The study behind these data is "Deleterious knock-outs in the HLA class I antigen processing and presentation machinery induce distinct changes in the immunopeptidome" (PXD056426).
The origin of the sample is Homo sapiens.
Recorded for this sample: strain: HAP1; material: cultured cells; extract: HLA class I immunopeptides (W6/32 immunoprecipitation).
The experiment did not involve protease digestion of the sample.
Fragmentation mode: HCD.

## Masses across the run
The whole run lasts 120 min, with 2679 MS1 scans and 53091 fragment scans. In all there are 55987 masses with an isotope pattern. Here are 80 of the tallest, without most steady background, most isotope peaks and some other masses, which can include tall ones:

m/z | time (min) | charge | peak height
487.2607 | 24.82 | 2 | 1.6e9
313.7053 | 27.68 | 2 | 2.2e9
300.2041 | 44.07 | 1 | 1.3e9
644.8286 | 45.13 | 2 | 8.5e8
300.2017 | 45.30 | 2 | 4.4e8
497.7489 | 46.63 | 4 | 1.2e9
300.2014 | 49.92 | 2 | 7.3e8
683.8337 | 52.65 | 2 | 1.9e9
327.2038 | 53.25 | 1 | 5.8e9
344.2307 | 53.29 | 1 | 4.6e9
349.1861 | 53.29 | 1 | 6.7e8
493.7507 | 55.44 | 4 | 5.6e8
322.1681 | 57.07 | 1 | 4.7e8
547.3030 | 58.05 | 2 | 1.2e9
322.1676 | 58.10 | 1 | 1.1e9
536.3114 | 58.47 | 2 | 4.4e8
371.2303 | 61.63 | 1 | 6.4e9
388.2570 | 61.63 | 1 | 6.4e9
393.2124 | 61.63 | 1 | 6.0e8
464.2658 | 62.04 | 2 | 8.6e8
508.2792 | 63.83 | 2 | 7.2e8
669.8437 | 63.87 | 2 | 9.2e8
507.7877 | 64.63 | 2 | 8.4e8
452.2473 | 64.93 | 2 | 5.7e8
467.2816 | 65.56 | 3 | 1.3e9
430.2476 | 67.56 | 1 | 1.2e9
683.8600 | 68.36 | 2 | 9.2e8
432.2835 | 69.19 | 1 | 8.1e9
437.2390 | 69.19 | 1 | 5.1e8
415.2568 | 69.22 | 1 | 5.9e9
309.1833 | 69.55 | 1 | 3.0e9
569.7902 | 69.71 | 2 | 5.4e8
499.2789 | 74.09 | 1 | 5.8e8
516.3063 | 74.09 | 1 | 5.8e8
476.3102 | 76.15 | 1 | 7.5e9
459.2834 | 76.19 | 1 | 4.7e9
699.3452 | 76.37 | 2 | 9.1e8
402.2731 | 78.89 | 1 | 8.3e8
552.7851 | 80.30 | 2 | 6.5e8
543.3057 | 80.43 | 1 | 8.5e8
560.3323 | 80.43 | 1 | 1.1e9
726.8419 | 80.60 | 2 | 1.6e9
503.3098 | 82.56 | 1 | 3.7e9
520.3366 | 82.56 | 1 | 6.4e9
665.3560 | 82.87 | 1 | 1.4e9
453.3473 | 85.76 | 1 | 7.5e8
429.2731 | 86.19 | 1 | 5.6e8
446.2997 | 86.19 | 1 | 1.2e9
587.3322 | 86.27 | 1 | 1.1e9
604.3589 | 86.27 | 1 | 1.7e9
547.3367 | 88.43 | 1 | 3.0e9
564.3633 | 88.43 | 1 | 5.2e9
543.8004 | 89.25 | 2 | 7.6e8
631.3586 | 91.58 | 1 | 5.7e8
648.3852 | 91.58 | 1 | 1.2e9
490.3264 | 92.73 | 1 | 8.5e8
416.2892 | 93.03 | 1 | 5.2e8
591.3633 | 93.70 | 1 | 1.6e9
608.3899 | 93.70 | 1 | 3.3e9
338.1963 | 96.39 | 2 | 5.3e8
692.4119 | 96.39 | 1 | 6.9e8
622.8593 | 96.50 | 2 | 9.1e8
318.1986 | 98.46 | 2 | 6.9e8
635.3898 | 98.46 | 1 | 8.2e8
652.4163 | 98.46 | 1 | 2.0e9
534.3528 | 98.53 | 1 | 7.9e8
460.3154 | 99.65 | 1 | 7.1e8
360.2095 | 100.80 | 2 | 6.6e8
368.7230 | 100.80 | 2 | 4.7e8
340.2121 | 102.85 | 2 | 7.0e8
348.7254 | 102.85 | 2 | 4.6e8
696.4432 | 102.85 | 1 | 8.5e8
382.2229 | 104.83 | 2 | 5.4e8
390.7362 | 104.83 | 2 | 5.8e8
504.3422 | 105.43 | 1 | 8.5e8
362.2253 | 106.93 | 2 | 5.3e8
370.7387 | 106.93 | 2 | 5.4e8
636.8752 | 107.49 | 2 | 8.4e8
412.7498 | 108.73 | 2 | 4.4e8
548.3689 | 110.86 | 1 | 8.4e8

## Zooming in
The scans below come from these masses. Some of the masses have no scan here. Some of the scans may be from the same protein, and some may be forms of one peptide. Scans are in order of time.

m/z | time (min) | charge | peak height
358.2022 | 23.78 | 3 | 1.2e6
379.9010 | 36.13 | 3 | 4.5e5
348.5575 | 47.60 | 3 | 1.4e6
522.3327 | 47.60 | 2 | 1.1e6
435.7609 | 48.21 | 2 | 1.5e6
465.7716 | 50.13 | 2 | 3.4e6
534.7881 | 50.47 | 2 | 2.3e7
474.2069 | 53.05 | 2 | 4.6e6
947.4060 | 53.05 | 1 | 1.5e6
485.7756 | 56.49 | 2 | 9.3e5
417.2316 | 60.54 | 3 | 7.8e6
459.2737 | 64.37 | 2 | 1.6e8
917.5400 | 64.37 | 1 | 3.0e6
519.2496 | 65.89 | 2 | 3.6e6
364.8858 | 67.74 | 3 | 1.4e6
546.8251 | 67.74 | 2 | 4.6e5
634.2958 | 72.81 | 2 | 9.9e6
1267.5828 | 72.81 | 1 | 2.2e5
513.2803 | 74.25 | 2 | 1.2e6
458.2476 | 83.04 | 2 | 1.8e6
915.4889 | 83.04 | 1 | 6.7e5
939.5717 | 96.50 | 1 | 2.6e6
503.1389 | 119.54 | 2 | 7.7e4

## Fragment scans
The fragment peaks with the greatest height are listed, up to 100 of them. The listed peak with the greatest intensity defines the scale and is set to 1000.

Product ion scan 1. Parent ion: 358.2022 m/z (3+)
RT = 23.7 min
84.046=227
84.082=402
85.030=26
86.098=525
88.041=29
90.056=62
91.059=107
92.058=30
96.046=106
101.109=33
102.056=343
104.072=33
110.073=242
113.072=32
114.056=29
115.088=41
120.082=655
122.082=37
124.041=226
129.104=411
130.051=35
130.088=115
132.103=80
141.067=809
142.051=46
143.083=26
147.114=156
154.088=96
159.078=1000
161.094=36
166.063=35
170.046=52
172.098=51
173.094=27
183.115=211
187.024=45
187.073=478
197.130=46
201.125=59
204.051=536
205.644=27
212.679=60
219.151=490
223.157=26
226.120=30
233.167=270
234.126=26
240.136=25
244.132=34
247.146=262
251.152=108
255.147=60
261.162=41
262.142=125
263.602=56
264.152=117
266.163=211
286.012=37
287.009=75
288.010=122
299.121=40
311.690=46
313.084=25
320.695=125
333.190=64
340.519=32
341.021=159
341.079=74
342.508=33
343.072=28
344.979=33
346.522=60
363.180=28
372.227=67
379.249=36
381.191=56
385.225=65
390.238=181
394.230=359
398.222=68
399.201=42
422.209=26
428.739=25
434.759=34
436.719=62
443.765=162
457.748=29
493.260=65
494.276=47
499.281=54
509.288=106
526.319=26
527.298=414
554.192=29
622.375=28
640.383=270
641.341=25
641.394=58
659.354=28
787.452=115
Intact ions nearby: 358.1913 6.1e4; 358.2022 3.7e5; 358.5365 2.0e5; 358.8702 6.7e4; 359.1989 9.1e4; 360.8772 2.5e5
Candidate: GEVFIHKDK
Chance of being right: 99%
Source protein: Non-POU domain-containing octamer-binding protein (NONO, Q15233)
Interpreted peaks: 84.046 E-H2O immonium | 84.082 K-NH3 immonium | 86.098 L/I immonium | 88.041 D immonium | 101.109 K immonium | 102.056 E immonium | 110.073 H immonium | 120.082 F immonium | 129.104 y1-H2O | 130.088 y1-NH3 | 147.114 y1 | 159.078 a2 | 187.073 b2 | 219.151 VF-CO internal | 223.157 IH-CO internal | 233.167 FI-CO internal | 244.132 y2-H2O | 247.146 VF internal | 251.152 IH internal | 255.147 y4-H2O^2+ | 261.162 FI internal | 262.142 y2 | 264.152 y4^2+ | 266.163 HK internal | 311.690 y5-H2O^2+ | 320.695 y5^2+ | 372.227 y3-H2O | 379.249 IHK internal | 381.191 HKD internal | 385.225 y6-H2O^2+ | 390.238 y3 | 394.230 y6^2+ | 398.222 FIH internal | 434.759 y7-H2O^2+ | 443.765 y7^2+ | 494.276 IHKD internal | 499.281 y8-H2O^2+ | 509.288 y4-H2O | 526.319 FIHK internal | 527.298 y4 | 622.375 y5-H2O | 640.383 y5 | 641.394 y5 isotope | 787.452 y6

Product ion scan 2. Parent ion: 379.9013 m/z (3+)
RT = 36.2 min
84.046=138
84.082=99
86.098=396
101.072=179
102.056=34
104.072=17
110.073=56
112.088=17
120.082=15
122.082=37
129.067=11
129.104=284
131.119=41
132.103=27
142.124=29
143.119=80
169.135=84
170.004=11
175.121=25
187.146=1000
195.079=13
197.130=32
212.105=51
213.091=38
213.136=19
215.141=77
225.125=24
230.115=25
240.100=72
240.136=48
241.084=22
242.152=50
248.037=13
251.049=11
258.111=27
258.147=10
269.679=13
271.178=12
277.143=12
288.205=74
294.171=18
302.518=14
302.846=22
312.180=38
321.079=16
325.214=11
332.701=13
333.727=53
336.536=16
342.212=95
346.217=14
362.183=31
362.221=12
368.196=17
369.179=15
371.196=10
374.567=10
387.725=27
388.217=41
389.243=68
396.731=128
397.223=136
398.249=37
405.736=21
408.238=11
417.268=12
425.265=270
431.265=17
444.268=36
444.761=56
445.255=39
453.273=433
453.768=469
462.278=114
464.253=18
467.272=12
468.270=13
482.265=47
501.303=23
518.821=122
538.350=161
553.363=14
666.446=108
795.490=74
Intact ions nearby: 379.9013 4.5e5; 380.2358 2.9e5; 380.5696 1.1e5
Candidate: TLQEKIHRL
Chance of being right: 99%
Source protein: Centrosomal protein CEP57L1 (CEP57L1, Q8IYX8)
Interpreted peaks: 84.046 E-H2O immonium | 84.082 K-NH3 immonium | 86.098 L/I immonium | 101.072 Q immonium | 102.056 E immonium | 110.073 H immonium | 112.088 R-NH3 immonium | 132.103 y1 | 187.146 a2 | 197.130 b2-H2O | 213.136 y3^2+ | 215.141 b2 | 230.115 QE-CO internal | 240.100 QE-H2O internal | 240.136 EK-H2O internal | 242.152 LQ internal | 258.111 QE internal | 258.147 EK internal | 269.679 y4^2+ | 271.178 y2-NH3 | 288.205 y2 | 294.171 HR internal | 325.214 y5-NH3^2+ | 333.727 y5^2+ | 346.217 y8^3+ | 371.196 LQE internal | 389.243 y6-H2O^2+ | 398.249 y6^2+ | 408.238 y3-NH3 | 425.265 y3 | 453.273 y7-H2O^2+ | 453.768 y7-NH3^2+ | 462.278 y7^2+ | 518.821 y8^2+ | 538.350 y4 | 666.446 y5 | 795.490 y6

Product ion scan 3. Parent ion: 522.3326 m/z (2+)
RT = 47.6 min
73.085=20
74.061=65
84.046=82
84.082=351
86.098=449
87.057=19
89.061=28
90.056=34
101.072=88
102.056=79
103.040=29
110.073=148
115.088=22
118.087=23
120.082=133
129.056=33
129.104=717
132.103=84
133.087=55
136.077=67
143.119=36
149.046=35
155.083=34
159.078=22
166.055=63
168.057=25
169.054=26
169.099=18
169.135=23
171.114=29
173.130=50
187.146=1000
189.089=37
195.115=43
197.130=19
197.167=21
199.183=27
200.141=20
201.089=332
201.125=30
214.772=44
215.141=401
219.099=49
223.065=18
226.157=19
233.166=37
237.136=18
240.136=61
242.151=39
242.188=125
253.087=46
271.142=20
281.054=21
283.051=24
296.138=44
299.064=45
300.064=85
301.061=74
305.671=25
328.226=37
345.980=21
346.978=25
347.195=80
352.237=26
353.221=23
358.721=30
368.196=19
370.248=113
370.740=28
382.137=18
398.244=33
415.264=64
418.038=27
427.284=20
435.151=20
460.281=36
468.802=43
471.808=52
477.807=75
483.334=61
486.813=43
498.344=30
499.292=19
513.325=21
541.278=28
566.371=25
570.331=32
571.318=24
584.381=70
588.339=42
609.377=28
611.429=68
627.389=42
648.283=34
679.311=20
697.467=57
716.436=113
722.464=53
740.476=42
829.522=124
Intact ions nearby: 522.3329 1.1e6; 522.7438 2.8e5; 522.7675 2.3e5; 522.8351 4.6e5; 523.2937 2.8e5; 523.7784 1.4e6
Candidate: TLLKQLKEA
Chance of being right: 99%
Source protein: Asparagine synthetase [glutamine-hydrolyzing] (ASNS, P08243)
Interpreted peaks: 74.061 a1 | 84.046 E-H2O immonium | 84.082 K-NH3 immonium | 86.098 L/I immonium | 90.056 y1 | 101.072 Q immonium | 102.056 E immonium | 187.146 a2 | 197.130 b2-H2O | 201.089 y2-H2O | 215.141 b2 | 219.099 y2 | 242.151 QL internal | 242.188 LK internal | 328.226 b3 | 347.195 y3 | 358.721 y6^2+ | 370.248 LKQ internal | 415.264 y7^2+ | 460.281 y4 | 468.802 b8-H2O^2+ | 471.808 y8^2+ | 477.807 b8^2+ | 483.334 LLKQ internal | 498.344 KQLK internal | 499.292 QLKE internal | 513.325 p-H2O^2+ | 566.371 b5-H2O | 570.331 y5-H2O | 571.318 y5-NH3 | 584.381 b5 | 588.339 y5 | 697.467 b6 | 716.436 y6 | 829.522 y7

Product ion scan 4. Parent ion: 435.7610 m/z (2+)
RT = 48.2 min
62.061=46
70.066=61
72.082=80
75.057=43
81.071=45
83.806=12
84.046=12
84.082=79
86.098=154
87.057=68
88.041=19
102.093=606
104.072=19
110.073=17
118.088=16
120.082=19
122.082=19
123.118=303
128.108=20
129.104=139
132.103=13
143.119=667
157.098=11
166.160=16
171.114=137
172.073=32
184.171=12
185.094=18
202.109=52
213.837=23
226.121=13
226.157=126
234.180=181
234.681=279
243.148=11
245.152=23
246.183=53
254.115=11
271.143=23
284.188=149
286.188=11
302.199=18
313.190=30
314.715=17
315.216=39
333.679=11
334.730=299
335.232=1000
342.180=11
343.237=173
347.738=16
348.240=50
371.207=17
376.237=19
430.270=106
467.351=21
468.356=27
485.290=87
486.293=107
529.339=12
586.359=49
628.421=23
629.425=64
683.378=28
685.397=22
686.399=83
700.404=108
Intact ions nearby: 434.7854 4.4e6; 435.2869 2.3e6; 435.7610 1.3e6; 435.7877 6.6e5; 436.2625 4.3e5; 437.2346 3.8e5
Candidate: GINGVSPKV
Chance of being right: 99%
Source protein: Large ribosomal subunit protein uL30 (RPL7, P18124)
Interpreted peaks: 70.066 P immonium | 72.082 V immonium | 84.082 K-NH3 immonium | 86.098 L/I immonium | 87.057 N immonium | 118.088 y1 | 143.119 a2 | 171.114 b2 | 246.183 y2 | 271.143 NGV internal | 313.190 SPK internal | 342.180 b4 | 343.237 y3 | 430.270 y4 | 529.339 y5 | 586.359 y6 | 683.378 y7-NH3 | 700.404 y7

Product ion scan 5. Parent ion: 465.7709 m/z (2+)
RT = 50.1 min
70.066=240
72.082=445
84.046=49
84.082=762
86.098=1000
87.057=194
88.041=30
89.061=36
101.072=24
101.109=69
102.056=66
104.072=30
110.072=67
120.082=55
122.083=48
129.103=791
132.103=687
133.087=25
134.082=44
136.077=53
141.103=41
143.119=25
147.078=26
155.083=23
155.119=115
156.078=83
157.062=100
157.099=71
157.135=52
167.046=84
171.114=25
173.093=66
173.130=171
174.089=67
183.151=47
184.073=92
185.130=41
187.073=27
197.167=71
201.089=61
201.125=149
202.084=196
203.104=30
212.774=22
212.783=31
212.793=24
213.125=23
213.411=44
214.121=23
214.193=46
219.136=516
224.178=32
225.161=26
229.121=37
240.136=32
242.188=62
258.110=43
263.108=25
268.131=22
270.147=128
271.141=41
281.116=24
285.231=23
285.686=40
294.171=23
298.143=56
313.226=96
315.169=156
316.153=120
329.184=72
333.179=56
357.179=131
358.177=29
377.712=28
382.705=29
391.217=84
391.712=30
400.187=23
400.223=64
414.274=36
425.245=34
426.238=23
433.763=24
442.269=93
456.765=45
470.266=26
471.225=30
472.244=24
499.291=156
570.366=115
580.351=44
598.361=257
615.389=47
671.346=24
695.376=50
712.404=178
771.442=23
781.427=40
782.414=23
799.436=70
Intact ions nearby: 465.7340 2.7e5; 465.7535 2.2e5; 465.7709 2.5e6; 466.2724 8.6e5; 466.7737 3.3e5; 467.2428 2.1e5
Candidate: KIAEGVNSL
Chance of being right: 99%
Source protein: Replication factor C subunit 2 (RFC2, P35250)
Interpreted peaks: 72.082 V immonium | 84.046 E-H2O immonium | 84.082 K-NH3 immonium | 86.098 L/I immonium | 87.057 N immonium | 101.109 a1 | 102.056 E immonium | 129.103 GV-CO internal | 132.103 y1 | 157.099 GV internal | 157.135 IA-CO internal | 173.093 AE-CO internal | 174.089 NS-CO internal | 184.073 NS-H2O internal | 185.130 IA internal | 187.073 EG internal | 201.089 AE internal | 201.125 y2-H2O | 202.084 NS internal | 213.125 b4-NH3^2+ | 214.121 VN internal | 214.193 a2 | 219.136 y2 | 224.178 b2-H2O | 225.161 b2-NH3 | 242.188 b2 | 258.110 AEG internal | 271.141 GVN internal | 285.231 a3 | 313.226 b3 | 315.169 y3-H2O | 316.153 y3-NH3 | 333.179 y3 | 357.179 AEGV internal | 358.177 GVNS internal | 391.217 b8-H2O^2+ | 391.712 b8-NH3^2+ | 400.187 EGVN internal | 400.223 b8^2+ | 414.274 a4 | 425.245 b4-NH3 | 442.269 b4 | 456.765 p-H2O^2+ | 472.244 y5-NH3 | 499.291 b5 | 570.366 a6 | 580.351 b6-H2O | 598.361 b6 | 671.346 y7-H2O | 695.376 b7-NH3 | 712.404 b7 | 771.442 a8 | 781.427 b8-H2O | 782.414 b8-NH3 | 799.436 b8

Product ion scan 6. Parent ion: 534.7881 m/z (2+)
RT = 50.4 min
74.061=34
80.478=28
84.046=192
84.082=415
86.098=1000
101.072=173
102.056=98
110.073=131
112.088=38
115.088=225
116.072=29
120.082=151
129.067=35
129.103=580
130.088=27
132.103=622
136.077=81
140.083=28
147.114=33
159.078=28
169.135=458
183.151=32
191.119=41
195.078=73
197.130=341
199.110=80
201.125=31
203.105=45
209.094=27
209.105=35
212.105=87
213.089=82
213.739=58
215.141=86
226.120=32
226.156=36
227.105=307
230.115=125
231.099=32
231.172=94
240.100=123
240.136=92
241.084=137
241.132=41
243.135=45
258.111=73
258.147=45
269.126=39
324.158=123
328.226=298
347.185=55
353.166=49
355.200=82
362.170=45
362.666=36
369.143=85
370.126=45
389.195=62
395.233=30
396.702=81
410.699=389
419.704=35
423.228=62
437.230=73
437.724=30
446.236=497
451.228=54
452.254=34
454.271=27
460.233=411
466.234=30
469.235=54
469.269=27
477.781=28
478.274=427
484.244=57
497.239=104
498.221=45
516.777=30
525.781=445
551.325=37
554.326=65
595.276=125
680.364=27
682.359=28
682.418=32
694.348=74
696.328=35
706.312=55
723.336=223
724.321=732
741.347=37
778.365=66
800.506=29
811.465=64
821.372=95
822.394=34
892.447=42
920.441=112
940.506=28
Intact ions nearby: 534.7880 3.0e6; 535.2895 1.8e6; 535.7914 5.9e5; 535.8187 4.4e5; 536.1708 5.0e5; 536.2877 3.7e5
Candidate: QEEKPEPVL
Chance of being right: 99%
Source protein: Ras GTPase-activating protein-binding protein 1 (G3BP1, Q13283)
Interpreted peaks: 84.046 E-H2O immonium | 84.082 K-NH3 immonium | 86.098 L/I immonium | 101.072 a1 | 102.056 E immonium | 132.103 y1 | 169.135 PV-CO internal | 197.130 PV internal | 199.110 PE-CO internal | 209.094 PE-H2O internal | 226.156 KP internal | 227.105 PE internal | 230.115 a2 | 231.172 y2 | 240.100 b2-H2O | 240.136 EK-H2O internal | 241.084 b2-NH3 | 258.111 b2 | 258.147 EK internal | 324.158 PEP internal | 328.226 y3 | 355.200 EKP internal | 362.170 b6-H2O^2+ | 362.666 b6-NH3^2+ | 369.143 b3-H2O | 370.126 b3-NH3 | 410.699 b7-H2O^2+ | 419.704 b7^2+ | 423.228 PEPV internal | 452.254 KPEP internal | 460.233 b8-H2O^2+ | 469.235 b8^2+ | 484.244 EEKP internal | 497.239 b4-H2O | 498.221 b4-NH3 | 525.781 p-H2O^2+ | 554.326 y5 | 595.276 b5-NH3 | 682.418 y6 | 723.336 b6-H2O | 724.321 b6-NH3 | 741.347 b6 | 811.465 y7 | 821.372 b7-NH3 | 920.441 b8-NH3 | 940.506 y8

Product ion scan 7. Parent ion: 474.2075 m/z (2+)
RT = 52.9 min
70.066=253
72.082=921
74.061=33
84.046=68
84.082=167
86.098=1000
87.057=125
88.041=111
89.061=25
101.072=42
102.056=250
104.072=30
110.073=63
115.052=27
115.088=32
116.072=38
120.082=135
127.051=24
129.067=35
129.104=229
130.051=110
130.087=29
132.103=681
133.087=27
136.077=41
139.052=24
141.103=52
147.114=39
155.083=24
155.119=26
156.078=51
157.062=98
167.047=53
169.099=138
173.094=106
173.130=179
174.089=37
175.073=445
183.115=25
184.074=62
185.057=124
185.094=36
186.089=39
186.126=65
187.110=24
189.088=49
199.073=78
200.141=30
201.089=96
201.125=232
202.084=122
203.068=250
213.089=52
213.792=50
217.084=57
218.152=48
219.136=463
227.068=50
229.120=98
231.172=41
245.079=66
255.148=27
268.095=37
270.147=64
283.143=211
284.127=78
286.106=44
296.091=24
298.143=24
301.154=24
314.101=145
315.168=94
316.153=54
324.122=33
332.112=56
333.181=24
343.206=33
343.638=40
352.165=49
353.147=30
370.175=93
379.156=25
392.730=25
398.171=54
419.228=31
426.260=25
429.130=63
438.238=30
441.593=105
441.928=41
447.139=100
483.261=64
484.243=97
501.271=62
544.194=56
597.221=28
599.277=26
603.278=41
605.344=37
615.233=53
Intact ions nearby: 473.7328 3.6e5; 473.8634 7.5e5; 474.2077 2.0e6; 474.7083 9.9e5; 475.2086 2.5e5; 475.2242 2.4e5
Candidate: DSEDPANSL
Chance of being right: 99%
Source protein: Integral membrane protein 2A (ITM2A, O43736)
Interpreted peaks: 70.066 P immonium | 84.046 E-H2O immonium | 86.098 L/I immonium | 87.057 N immonium | 88.041 a1 | 102.056 E immonium | 132.103 y1 | 141.103 PA-CO internal | 169.099 PA internal | 174.089 NS-CO internal | 175.073 a2 | 184.074 NS-H2O internal | 185.057 b2-H2O | 185.094 DP-CO internal | 186.089 AN internal | 189.088 SE-CO internal | 199.073 SE-H2O internal | 201.125 y2-H2O | 202.084 NS internal | 203.068 b2 | 213.089 DP internal | 217.084 SE internal | 219.136 y2 | 227.068 ED-H2O internal | 245.079 ED internal | 283.143 PAN internal | 284.127 DPA internal | 314.101 b3-H2O | 315.168 y3-H2O | 316.153 y3-NH3 | 332.112 b3 | 333.181 y3 | 370.175 PANS internal | 398.171 DPAN internal | 429.130 b4-H2O | 447.139 b4 | 483.261 y5-H2O | 484.243 y5-NH3 | 501.271 y5 | 544.194 b5 | 597.221 b6-H2O | 599.277 y6-NH3 | 615.233 b6

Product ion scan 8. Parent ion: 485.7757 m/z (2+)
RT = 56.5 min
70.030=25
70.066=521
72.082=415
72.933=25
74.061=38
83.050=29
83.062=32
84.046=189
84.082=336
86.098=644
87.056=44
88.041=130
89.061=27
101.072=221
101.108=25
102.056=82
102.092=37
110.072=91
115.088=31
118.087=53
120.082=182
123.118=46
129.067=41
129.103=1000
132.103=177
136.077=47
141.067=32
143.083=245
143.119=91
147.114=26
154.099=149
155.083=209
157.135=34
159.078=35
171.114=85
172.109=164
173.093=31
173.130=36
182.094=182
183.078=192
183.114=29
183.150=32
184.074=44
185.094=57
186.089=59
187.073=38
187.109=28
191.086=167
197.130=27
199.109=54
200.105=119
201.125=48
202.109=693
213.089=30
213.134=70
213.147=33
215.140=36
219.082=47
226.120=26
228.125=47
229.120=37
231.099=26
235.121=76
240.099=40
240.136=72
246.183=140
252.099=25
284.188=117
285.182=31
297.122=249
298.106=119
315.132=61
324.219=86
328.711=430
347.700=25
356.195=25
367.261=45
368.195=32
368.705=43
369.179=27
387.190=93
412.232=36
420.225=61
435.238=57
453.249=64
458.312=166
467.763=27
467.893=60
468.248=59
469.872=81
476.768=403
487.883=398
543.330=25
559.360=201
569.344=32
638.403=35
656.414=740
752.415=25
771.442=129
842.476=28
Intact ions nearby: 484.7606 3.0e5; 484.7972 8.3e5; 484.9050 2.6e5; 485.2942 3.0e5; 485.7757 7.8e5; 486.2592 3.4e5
Candidate: QADPTGRLL
Chance of being right: 99%
Source protein: Myeloid differentiation primary response protein MyD88 (MYD88, Q99836)
Interpreted peaks: 70.066 P immonium | 74.061 T immonium | 84.046 Q-NH3 immonium | 86.098 L/I immonium | 88.041 D immonium | 101.072 a1 | 132.103 y1 | 172.109 a2 | 182.094 b2-H2O | 183.078 b2-NH3 | 200.105 b2 | 297.122 b3-H2O | 298.106 b3-NH3 | 315.132 b3 | 328.711 y6^2+ | 412.232 PTGR internal | 420.225 b8^2+ | 458.312 y4 | 476.768 p-H2O^2+ | 559.360 y5 | 638.403 y6-H2O | 656.414 y6 | 771.442 y7 | 842.476 y8

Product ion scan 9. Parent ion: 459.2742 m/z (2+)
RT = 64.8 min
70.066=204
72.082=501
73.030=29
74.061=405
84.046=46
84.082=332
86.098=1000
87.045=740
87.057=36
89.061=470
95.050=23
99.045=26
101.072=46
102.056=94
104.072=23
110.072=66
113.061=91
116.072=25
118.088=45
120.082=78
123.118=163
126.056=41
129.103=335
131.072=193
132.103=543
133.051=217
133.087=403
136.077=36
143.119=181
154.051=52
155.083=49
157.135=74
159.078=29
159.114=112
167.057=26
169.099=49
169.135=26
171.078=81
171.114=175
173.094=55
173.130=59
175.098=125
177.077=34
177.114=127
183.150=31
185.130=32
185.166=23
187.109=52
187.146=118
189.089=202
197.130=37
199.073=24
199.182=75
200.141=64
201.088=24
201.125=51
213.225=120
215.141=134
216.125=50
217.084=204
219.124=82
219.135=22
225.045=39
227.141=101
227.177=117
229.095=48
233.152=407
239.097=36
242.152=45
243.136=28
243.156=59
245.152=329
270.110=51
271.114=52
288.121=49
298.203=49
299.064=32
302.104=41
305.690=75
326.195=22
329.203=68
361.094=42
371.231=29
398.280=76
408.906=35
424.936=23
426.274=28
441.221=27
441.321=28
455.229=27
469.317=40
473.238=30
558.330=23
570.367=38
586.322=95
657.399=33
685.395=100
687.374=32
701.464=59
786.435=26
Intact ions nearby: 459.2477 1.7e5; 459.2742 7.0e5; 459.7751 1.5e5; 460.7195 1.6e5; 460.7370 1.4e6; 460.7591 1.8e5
Candidate: SEAKGLVTL
Chance of being right: 99%
Source protein: Asparagine synthetase [glutamine-hydrolyzing] (ASNS, P08243)
Interpreted peaks: 72.082 V immonium | 74.061 T immonium | 84.046 E-H2O immonium | 84.082 K-NH3 immonium | 86.098 L/I immonium | 102.056 E immonium | 132.103 y1 | 189.089 a2 | 199.073 b2-H2O | 215.141 y2-H2O | 217.084 b2 | 233.152 y2 | 270.110 b3-H2O | 288.121 b3 | 371.231 GLVT internal | 398.280 KGLV internal | 455.229 b5-H2O | 473.238 b5 | 558.330 a6 | 586.322 b6 | 657.399 a7 | 685.395 b7 | 701.464 y7 | 786.435 b8

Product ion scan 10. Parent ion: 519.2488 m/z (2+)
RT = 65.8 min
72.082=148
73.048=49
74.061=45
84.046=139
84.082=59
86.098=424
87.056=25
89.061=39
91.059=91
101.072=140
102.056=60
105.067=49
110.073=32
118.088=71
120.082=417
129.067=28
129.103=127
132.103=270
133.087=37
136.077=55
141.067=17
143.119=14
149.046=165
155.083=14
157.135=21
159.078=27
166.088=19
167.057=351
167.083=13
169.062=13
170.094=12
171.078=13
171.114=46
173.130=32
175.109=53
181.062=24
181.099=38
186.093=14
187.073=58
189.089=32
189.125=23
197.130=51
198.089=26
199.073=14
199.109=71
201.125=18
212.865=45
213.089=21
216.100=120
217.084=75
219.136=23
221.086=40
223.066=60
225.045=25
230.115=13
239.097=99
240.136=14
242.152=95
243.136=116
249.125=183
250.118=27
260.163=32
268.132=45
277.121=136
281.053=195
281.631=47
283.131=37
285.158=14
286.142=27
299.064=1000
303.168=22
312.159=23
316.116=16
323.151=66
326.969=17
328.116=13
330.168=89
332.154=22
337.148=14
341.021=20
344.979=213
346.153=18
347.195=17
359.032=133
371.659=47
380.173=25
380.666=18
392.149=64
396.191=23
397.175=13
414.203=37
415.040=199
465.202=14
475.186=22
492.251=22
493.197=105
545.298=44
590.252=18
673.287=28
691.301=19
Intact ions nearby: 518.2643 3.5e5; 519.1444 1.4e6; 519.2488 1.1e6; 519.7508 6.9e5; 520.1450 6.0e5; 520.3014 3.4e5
Candidate: FEDTPTSQL
Chance of being right: 99%
Source protein: Transcription factor IIIB 90 kDa subunit (BRF1, Q92994)
Interpreted peaks: 74.061 T immonium | 84.046 E-H2O immonium | 86.098 L/I immonium | 101.072 Q immonium | 102.056 E immonium | 120.082 F immonium | 132.103 y1 | 242.152 y2-H2O | 243.136 y2-NH3 | 249.125 a2 | 260.163 y2 | 268.132 PTS-H2O internal | 277.121 b2 | 286.142 PTS internal | 330.168 y3-NH3 | 347.195 y3 | 392.149 b3 | 414.203 PTSQ internal | 465.202 a4 | 475.186 b4-H2O | 493.197 b4 | 545.298 y5 | 590.252 b5 | 673.287 b6-H2O | 691.301 b6

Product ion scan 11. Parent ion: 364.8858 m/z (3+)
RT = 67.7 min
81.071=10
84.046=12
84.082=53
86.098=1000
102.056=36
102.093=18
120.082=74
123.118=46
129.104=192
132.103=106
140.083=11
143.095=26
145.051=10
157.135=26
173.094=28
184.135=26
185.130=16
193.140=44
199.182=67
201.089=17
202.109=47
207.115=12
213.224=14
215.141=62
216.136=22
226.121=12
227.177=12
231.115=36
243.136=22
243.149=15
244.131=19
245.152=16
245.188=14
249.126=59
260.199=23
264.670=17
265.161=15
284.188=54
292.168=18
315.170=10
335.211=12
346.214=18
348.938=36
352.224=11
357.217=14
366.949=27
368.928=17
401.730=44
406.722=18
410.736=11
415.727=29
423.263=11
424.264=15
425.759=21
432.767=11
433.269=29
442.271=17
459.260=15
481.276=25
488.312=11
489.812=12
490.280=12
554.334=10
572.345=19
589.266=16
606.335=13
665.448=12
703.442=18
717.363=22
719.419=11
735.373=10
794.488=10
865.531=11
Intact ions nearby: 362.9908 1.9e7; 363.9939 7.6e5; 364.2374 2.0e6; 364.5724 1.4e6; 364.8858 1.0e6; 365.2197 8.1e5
Candidate: LEFSKDKIL
Chance of being right: 99%
Source protein: ATP-dependent zinc metalloprotease YME1L1 (YME1L1, Q96TA2)
Interpreted peaks: 84.046 E-H2O immonium | 84.082 K-NH3 immonium | 86.098 L/I immonium | 102.056 E immonium | 120.082 F immonium | 132.103 y1 | 215.141 a2 | 216.136 SK internal | 227.177 y2-H2O | 243.136 b2 | 244.131 KD internal | 245.188 y2 | 352.224 y6^2+ | 357.217 DKI internal | 415.727 b7-H2O^2+ | 425.759 y7^2+ | 459.260 SKDK internal | 481.276 b8^2+ | 488.312 y4 | 490.280 y8^2+ | 703.442 y6

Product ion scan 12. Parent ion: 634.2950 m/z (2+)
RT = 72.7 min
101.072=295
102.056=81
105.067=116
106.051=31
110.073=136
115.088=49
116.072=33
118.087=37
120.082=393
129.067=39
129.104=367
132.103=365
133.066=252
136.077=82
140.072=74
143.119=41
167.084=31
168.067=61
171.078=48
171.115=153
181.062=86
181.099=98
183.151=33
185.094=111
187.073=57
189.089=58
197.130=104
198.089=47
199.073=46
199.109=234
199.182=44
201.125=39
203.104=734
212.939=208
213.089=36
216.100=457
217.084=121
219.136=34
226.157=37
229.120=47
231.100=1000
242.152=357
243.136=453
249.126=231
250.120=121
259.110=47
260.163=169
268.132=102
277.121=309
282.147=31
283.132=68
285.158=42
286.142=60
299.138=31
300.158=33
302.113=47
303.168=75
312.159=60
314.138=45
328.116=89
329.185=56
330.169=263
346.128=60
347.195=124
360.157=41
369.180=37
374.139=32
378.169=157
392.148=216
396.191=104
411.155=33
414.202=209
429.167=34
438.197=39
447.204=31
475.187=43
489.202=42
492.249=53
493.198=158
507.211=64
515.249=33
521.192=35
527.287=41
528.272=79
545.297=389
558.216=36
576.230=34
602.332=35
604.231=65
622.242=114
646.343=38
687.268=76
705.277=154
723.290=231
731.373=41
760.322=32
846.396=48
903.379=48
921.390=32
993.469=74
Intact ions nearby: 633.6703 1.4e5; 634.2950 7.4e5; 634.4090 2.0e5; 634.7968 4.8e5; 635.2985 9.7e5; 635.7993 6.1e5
Relative to scan 10, this peptide measures about 230.09 Da heavier. The peaks in common include that scan's y1, y2, y3 and y5. Shifted by that mass: that scan's b2 to 507.211 (b4 here), b3 to 622.242 (b5 here), b4 to 723.290 (b6 here), b6 to 921.390 (b8 here).
Candidate: TEFEDTPTSQL
Chance of being right: 99%
Source protein: Transcription factor IIIB 90 kDa subunit (BRF1, Q92994)
Interpreted peaks: 101.072 Q immonium | 102.056 E immonium | 120.082 F immonium | 132.103 y1 | 171.078 TS-H2O internal | 171.115 TP-CO internal | 181.099 TP-H2O internal | 189.089 TS internal | 198.089 SQ-H2O internal | 199.073 DT-H2O internal | 199.109 TP internal | 203.104 a2 | 213.089 b2-H2O | 216.100 SQ internal | 217.084 DT internal | 231.100 b2 | 242.152 y2-H2O | 243.136 y2-NH3 | 249.126 EF-CO internal | 259.110 EF-H2O internal | 260.163 y2 | 268.132 PTS-H2O internal | 277.121 EF internal | 282.147 TPT-H2O internal | 286.142 PTS internal | 300.158 TPT internal | 314.138 DTP internal | 328.116 EDT-H2O internal | 329.185 y3-H2O | 330.169 y3-NH3 | 346.128 EDT internal | 347.195 y3 | 360.157 b3-H2O | 374.139 FED-H2O internal | 378.169 b3 | 392.148 FED internal | 414.202 PTSQ internal | 489.202 b4-H2O | 493.198 FEDT internal | 507.211 b4 | 521.192 EFED internal | 527.287 y5-H2O | 528.272 y5-NH3 | 545.297 y5 | 604.231 b5-H2O | 622.242 b5 | 646.343 y6 | 705.277 b6-H2O | 723.290 b6 | 903.379 b8-H2O | 921.390 b8

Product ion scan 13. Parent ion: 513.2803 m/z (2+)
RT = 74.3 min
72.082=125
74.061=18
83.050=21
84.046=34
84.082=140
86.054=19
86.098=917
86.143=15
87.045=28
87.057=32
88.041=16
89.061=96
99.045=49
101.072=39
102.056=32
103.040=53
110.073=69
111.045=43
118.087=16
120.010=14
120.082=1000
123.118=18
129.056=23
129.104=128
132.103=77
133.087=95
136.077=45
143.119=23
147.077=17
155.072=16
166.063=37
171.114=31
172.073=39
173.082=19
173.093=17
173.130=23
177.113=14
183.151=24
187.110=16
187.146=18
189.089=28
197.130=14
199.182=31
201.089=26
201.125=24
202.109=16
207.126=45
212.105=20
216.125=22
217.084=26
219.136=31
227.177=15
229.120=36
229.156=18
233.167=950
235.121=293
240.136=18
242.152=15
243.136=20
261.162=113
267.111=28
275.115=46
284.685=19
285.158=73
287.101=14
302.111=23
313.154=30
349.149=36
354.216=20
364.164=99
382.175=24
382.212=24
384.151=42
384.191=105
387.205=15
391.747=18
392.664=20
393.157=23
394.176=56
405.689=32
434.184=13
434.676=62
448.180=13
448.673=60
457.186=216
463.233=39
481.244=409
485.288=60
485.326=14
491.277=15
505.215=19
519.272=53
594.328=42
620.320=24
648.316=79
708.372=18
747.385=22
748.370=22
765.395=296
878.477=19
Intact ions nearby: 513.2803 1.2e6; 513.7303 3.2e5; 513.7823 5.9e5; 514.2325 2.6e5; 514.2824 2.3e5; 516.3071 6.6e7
Candidate: FIGNLPHEV
Chance of being right: 99%
Source protein: Ras GTPase-activating protein-binding protein 1 (G3BP1, Q13283)
Interpreted peaks: 72.082 V immonium | 84.046 E-H2O immonium | 86.098 L/I immonium | 87.057 N immonium | 102.056 E immonium | 110.073 H immonium | 118.087 y1 | 120.082 F immonium | 143.119 IG-CO internal | 171.114 IG internal | 172.073 GN internal | 207.126 PH-CO internal | 229.120 y2-H2O | 233.167 a2 | 235.121 PH internal | 261.162 b2 | 267.111 HE internal | 285.158 IGN internal | 364.164 PHE internal | 382.212 GNLP internal | 384.191 y3 | 463.233 y4-H2O | 481.244 y4 | 594.328 y5 | 708.372 y6 | 747.385 y7-H2O | 748.370 y7-NH3 | 765.395 y7 | 878.477 y8

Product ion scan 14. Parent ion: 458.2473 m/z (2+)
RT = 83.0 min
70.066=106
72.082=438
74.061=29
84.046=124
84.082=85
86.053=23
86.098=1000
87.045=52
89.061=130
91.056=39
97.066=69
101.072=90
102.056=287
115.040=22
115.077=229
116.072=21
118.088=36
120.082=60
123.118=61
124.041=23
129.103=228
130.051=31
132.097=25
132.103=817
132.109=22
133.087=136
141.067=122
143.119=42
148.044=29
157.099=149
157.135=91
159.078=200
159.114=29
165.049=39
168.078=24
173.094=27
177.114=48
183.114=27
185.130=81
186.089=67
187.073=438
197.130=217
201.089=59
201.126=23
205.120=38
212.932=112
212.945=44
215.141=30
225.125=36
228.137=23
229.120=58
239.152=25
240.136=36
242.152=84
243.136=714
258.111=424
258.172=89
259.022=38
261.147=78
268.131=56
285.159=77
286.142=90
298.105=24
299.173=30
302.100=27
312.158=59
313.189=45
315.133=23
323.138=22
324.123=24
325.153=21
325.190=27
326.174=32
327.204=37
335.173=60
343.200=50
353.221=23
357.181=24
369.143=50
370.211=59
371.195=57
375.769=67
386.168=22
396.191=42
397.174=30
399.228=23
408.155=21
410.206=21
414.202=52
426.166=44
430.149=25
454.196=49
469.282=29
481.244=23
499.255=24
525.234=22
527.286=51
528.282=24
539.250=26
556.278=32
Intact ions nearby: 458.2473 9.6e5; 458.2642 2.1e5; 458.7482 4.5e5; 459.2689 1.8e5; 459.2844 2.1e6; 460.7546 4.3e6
Candidate: GEALQGVEL
Chance of being right: 99%
Source protein: Transmembrane 9 superfamily member 3 (TM9SF3, Q9HD45)
Interpreted peaks: 72.082 V immonium | 84.046 E-H2O immonium | 86.098 L/I immonium | 101.072 Q immonium | 102.056 E immonium | 129.103 GV-CO internal | 132.103 y1 | 157.099 GV internal | 157.135 AL-CO internal | 159.078 a2 | 173.094 EA-CO internal | 185.130 AL internal | 186.089 QG internal | 187.073 b2 | 201.089 EA internal | 201.126 VE-CO internal | 229.120 VE internal | 242.152 LQ internal | 243.136 y2-H2O | 258.111 b3 | 261.147 y2 | 268.131 GVE-H2O internal | 285.159 QGV internal | 286.142 GVE internal | 299.173 LQG internal | 313.189 ALQ internal | 343.200 a4 | 370.211 ALQG internal | 371.195 b4 | 399.228 y4-H2O | 414.202 QGVE internal | 481.244 b5-H2O | 499.255 b5 | 527.286 y5-H2O | 528.282 a6 | 539.250 b6-NH3 | 556.278 b6

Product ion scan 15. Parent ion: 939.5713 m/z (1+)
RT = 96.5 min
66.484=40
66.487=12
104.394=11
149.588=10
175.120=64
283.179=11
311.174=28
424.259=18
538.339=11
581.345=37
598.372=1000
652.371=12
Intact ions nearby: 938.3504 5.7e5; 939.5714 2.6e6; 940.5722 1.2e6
Candidate: VELPAAALR
Chance of being right: 90%
Source protein: Protein O-linked-mannose beta-1,4-N-acetylglucosaminyltransferase 2 (POMGNT2, Q8NAT1)
Interpreted peaks: 175.120 y1 | 311.174 PAAA internal | 424.259 PAAAL internal | 581.345 b6 | 598.372 y6 | 652.371 b7

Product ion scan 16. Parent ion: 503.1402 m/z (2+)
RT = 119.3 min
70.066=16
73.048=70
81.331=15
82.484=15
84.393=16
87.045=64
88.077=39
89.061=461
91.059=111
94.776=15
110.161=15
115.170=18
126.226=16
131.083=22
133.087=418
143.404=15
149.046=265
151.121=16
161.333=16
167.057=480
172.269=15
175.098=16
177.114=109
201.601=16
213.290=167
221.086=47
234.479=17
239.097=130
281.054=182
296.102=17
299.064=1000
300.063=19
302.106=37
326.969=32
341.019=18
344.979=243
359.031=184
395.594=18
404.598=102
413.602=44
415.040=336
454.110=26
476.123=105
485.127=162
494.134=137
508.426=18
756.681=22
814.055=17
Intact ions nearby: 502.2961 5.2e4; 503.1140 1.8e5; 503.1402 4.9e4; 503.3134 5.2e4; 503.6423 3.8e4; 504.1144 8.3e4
Candidate: none found

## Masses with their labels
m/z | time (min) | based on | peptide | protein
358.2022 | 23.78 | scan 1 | GEVFIHKDK | NONO
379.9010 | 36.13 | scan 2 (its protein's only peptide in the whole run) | TLQEKIHRL | CEP57L1 (rests on one peptide)
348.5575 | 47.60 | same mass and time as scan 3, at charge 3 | TLLKQLKEA | ASNS
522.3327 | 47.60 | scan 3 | TLLKQLKEA | ASNS
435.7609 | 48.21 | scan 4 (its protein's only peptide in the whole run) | GINGVSPKV | RPL7 (rests on one peptide)
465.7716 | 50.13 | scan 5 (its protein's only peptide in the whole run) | KIAEGVNSL | RFC2 (rests on one peptide)
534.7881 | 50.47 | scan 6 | QEEKPEPVL | G3BP1
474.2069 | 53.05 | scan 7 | DSEDPANSL | ITM2A
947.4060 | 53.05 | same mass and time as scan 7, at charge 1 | DSEDPANSL | ITM2A
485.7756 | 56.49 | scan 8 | QADPTGRLL | MYD88
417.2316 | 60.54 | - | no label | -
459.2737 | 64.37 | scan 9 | SEAKGLVTL | ASNS
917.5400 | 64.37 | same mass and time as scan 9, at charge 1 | SEAKGLVTL | ASNS
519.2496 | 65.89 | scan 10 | FEDTPTSQL | BRF1
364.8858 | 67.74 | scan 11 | LEFSKDKIL | YME1L1
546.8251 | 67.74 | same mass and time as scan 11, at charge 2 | LEFSKDKIL | YME1L1
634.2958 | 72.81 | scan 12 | TEFEDTPTSQL | BRF1
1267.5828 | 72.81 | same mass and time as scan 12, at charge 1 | TEFEDTPTSQL | BRF1
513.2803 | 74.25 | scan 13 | FIGNLPHEV | G3BP1
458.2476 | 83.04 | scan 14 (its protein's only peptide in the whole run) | GEALQGVEL | TM9SF3 (rests on one peptide)
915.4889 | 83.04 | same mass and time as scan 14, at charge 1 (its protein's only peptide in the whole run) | GEALQGVEL | TM9SF3 (rests on one peptide)
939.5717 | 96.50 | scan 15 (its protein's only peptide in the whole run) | VELPAAALR | POMGNT2 (rests on one peptide)
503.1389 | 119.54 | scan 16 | no label | -

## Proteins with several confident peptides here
- Scans 3 and 9: 2 peptides of Asparagine synthetase [glutamine-hydrolyzing] (ASNS, P08243). These scans cover residues 159-167 and 269-277 of its 561 residues.
- Scans 6 and 13: 2 peptides of Ras GTPase-activating protein-binding protein 1 (G3BP1, Q13283). These scans cover residues 211-219 and 343-351 of its 466 residues.
- Scans 10 and 12: 2 peptides of Transcription factor IIIB 90 kDa subunit (BRF1, Q92994). These scans cover residues 265-275 of its 677 residues.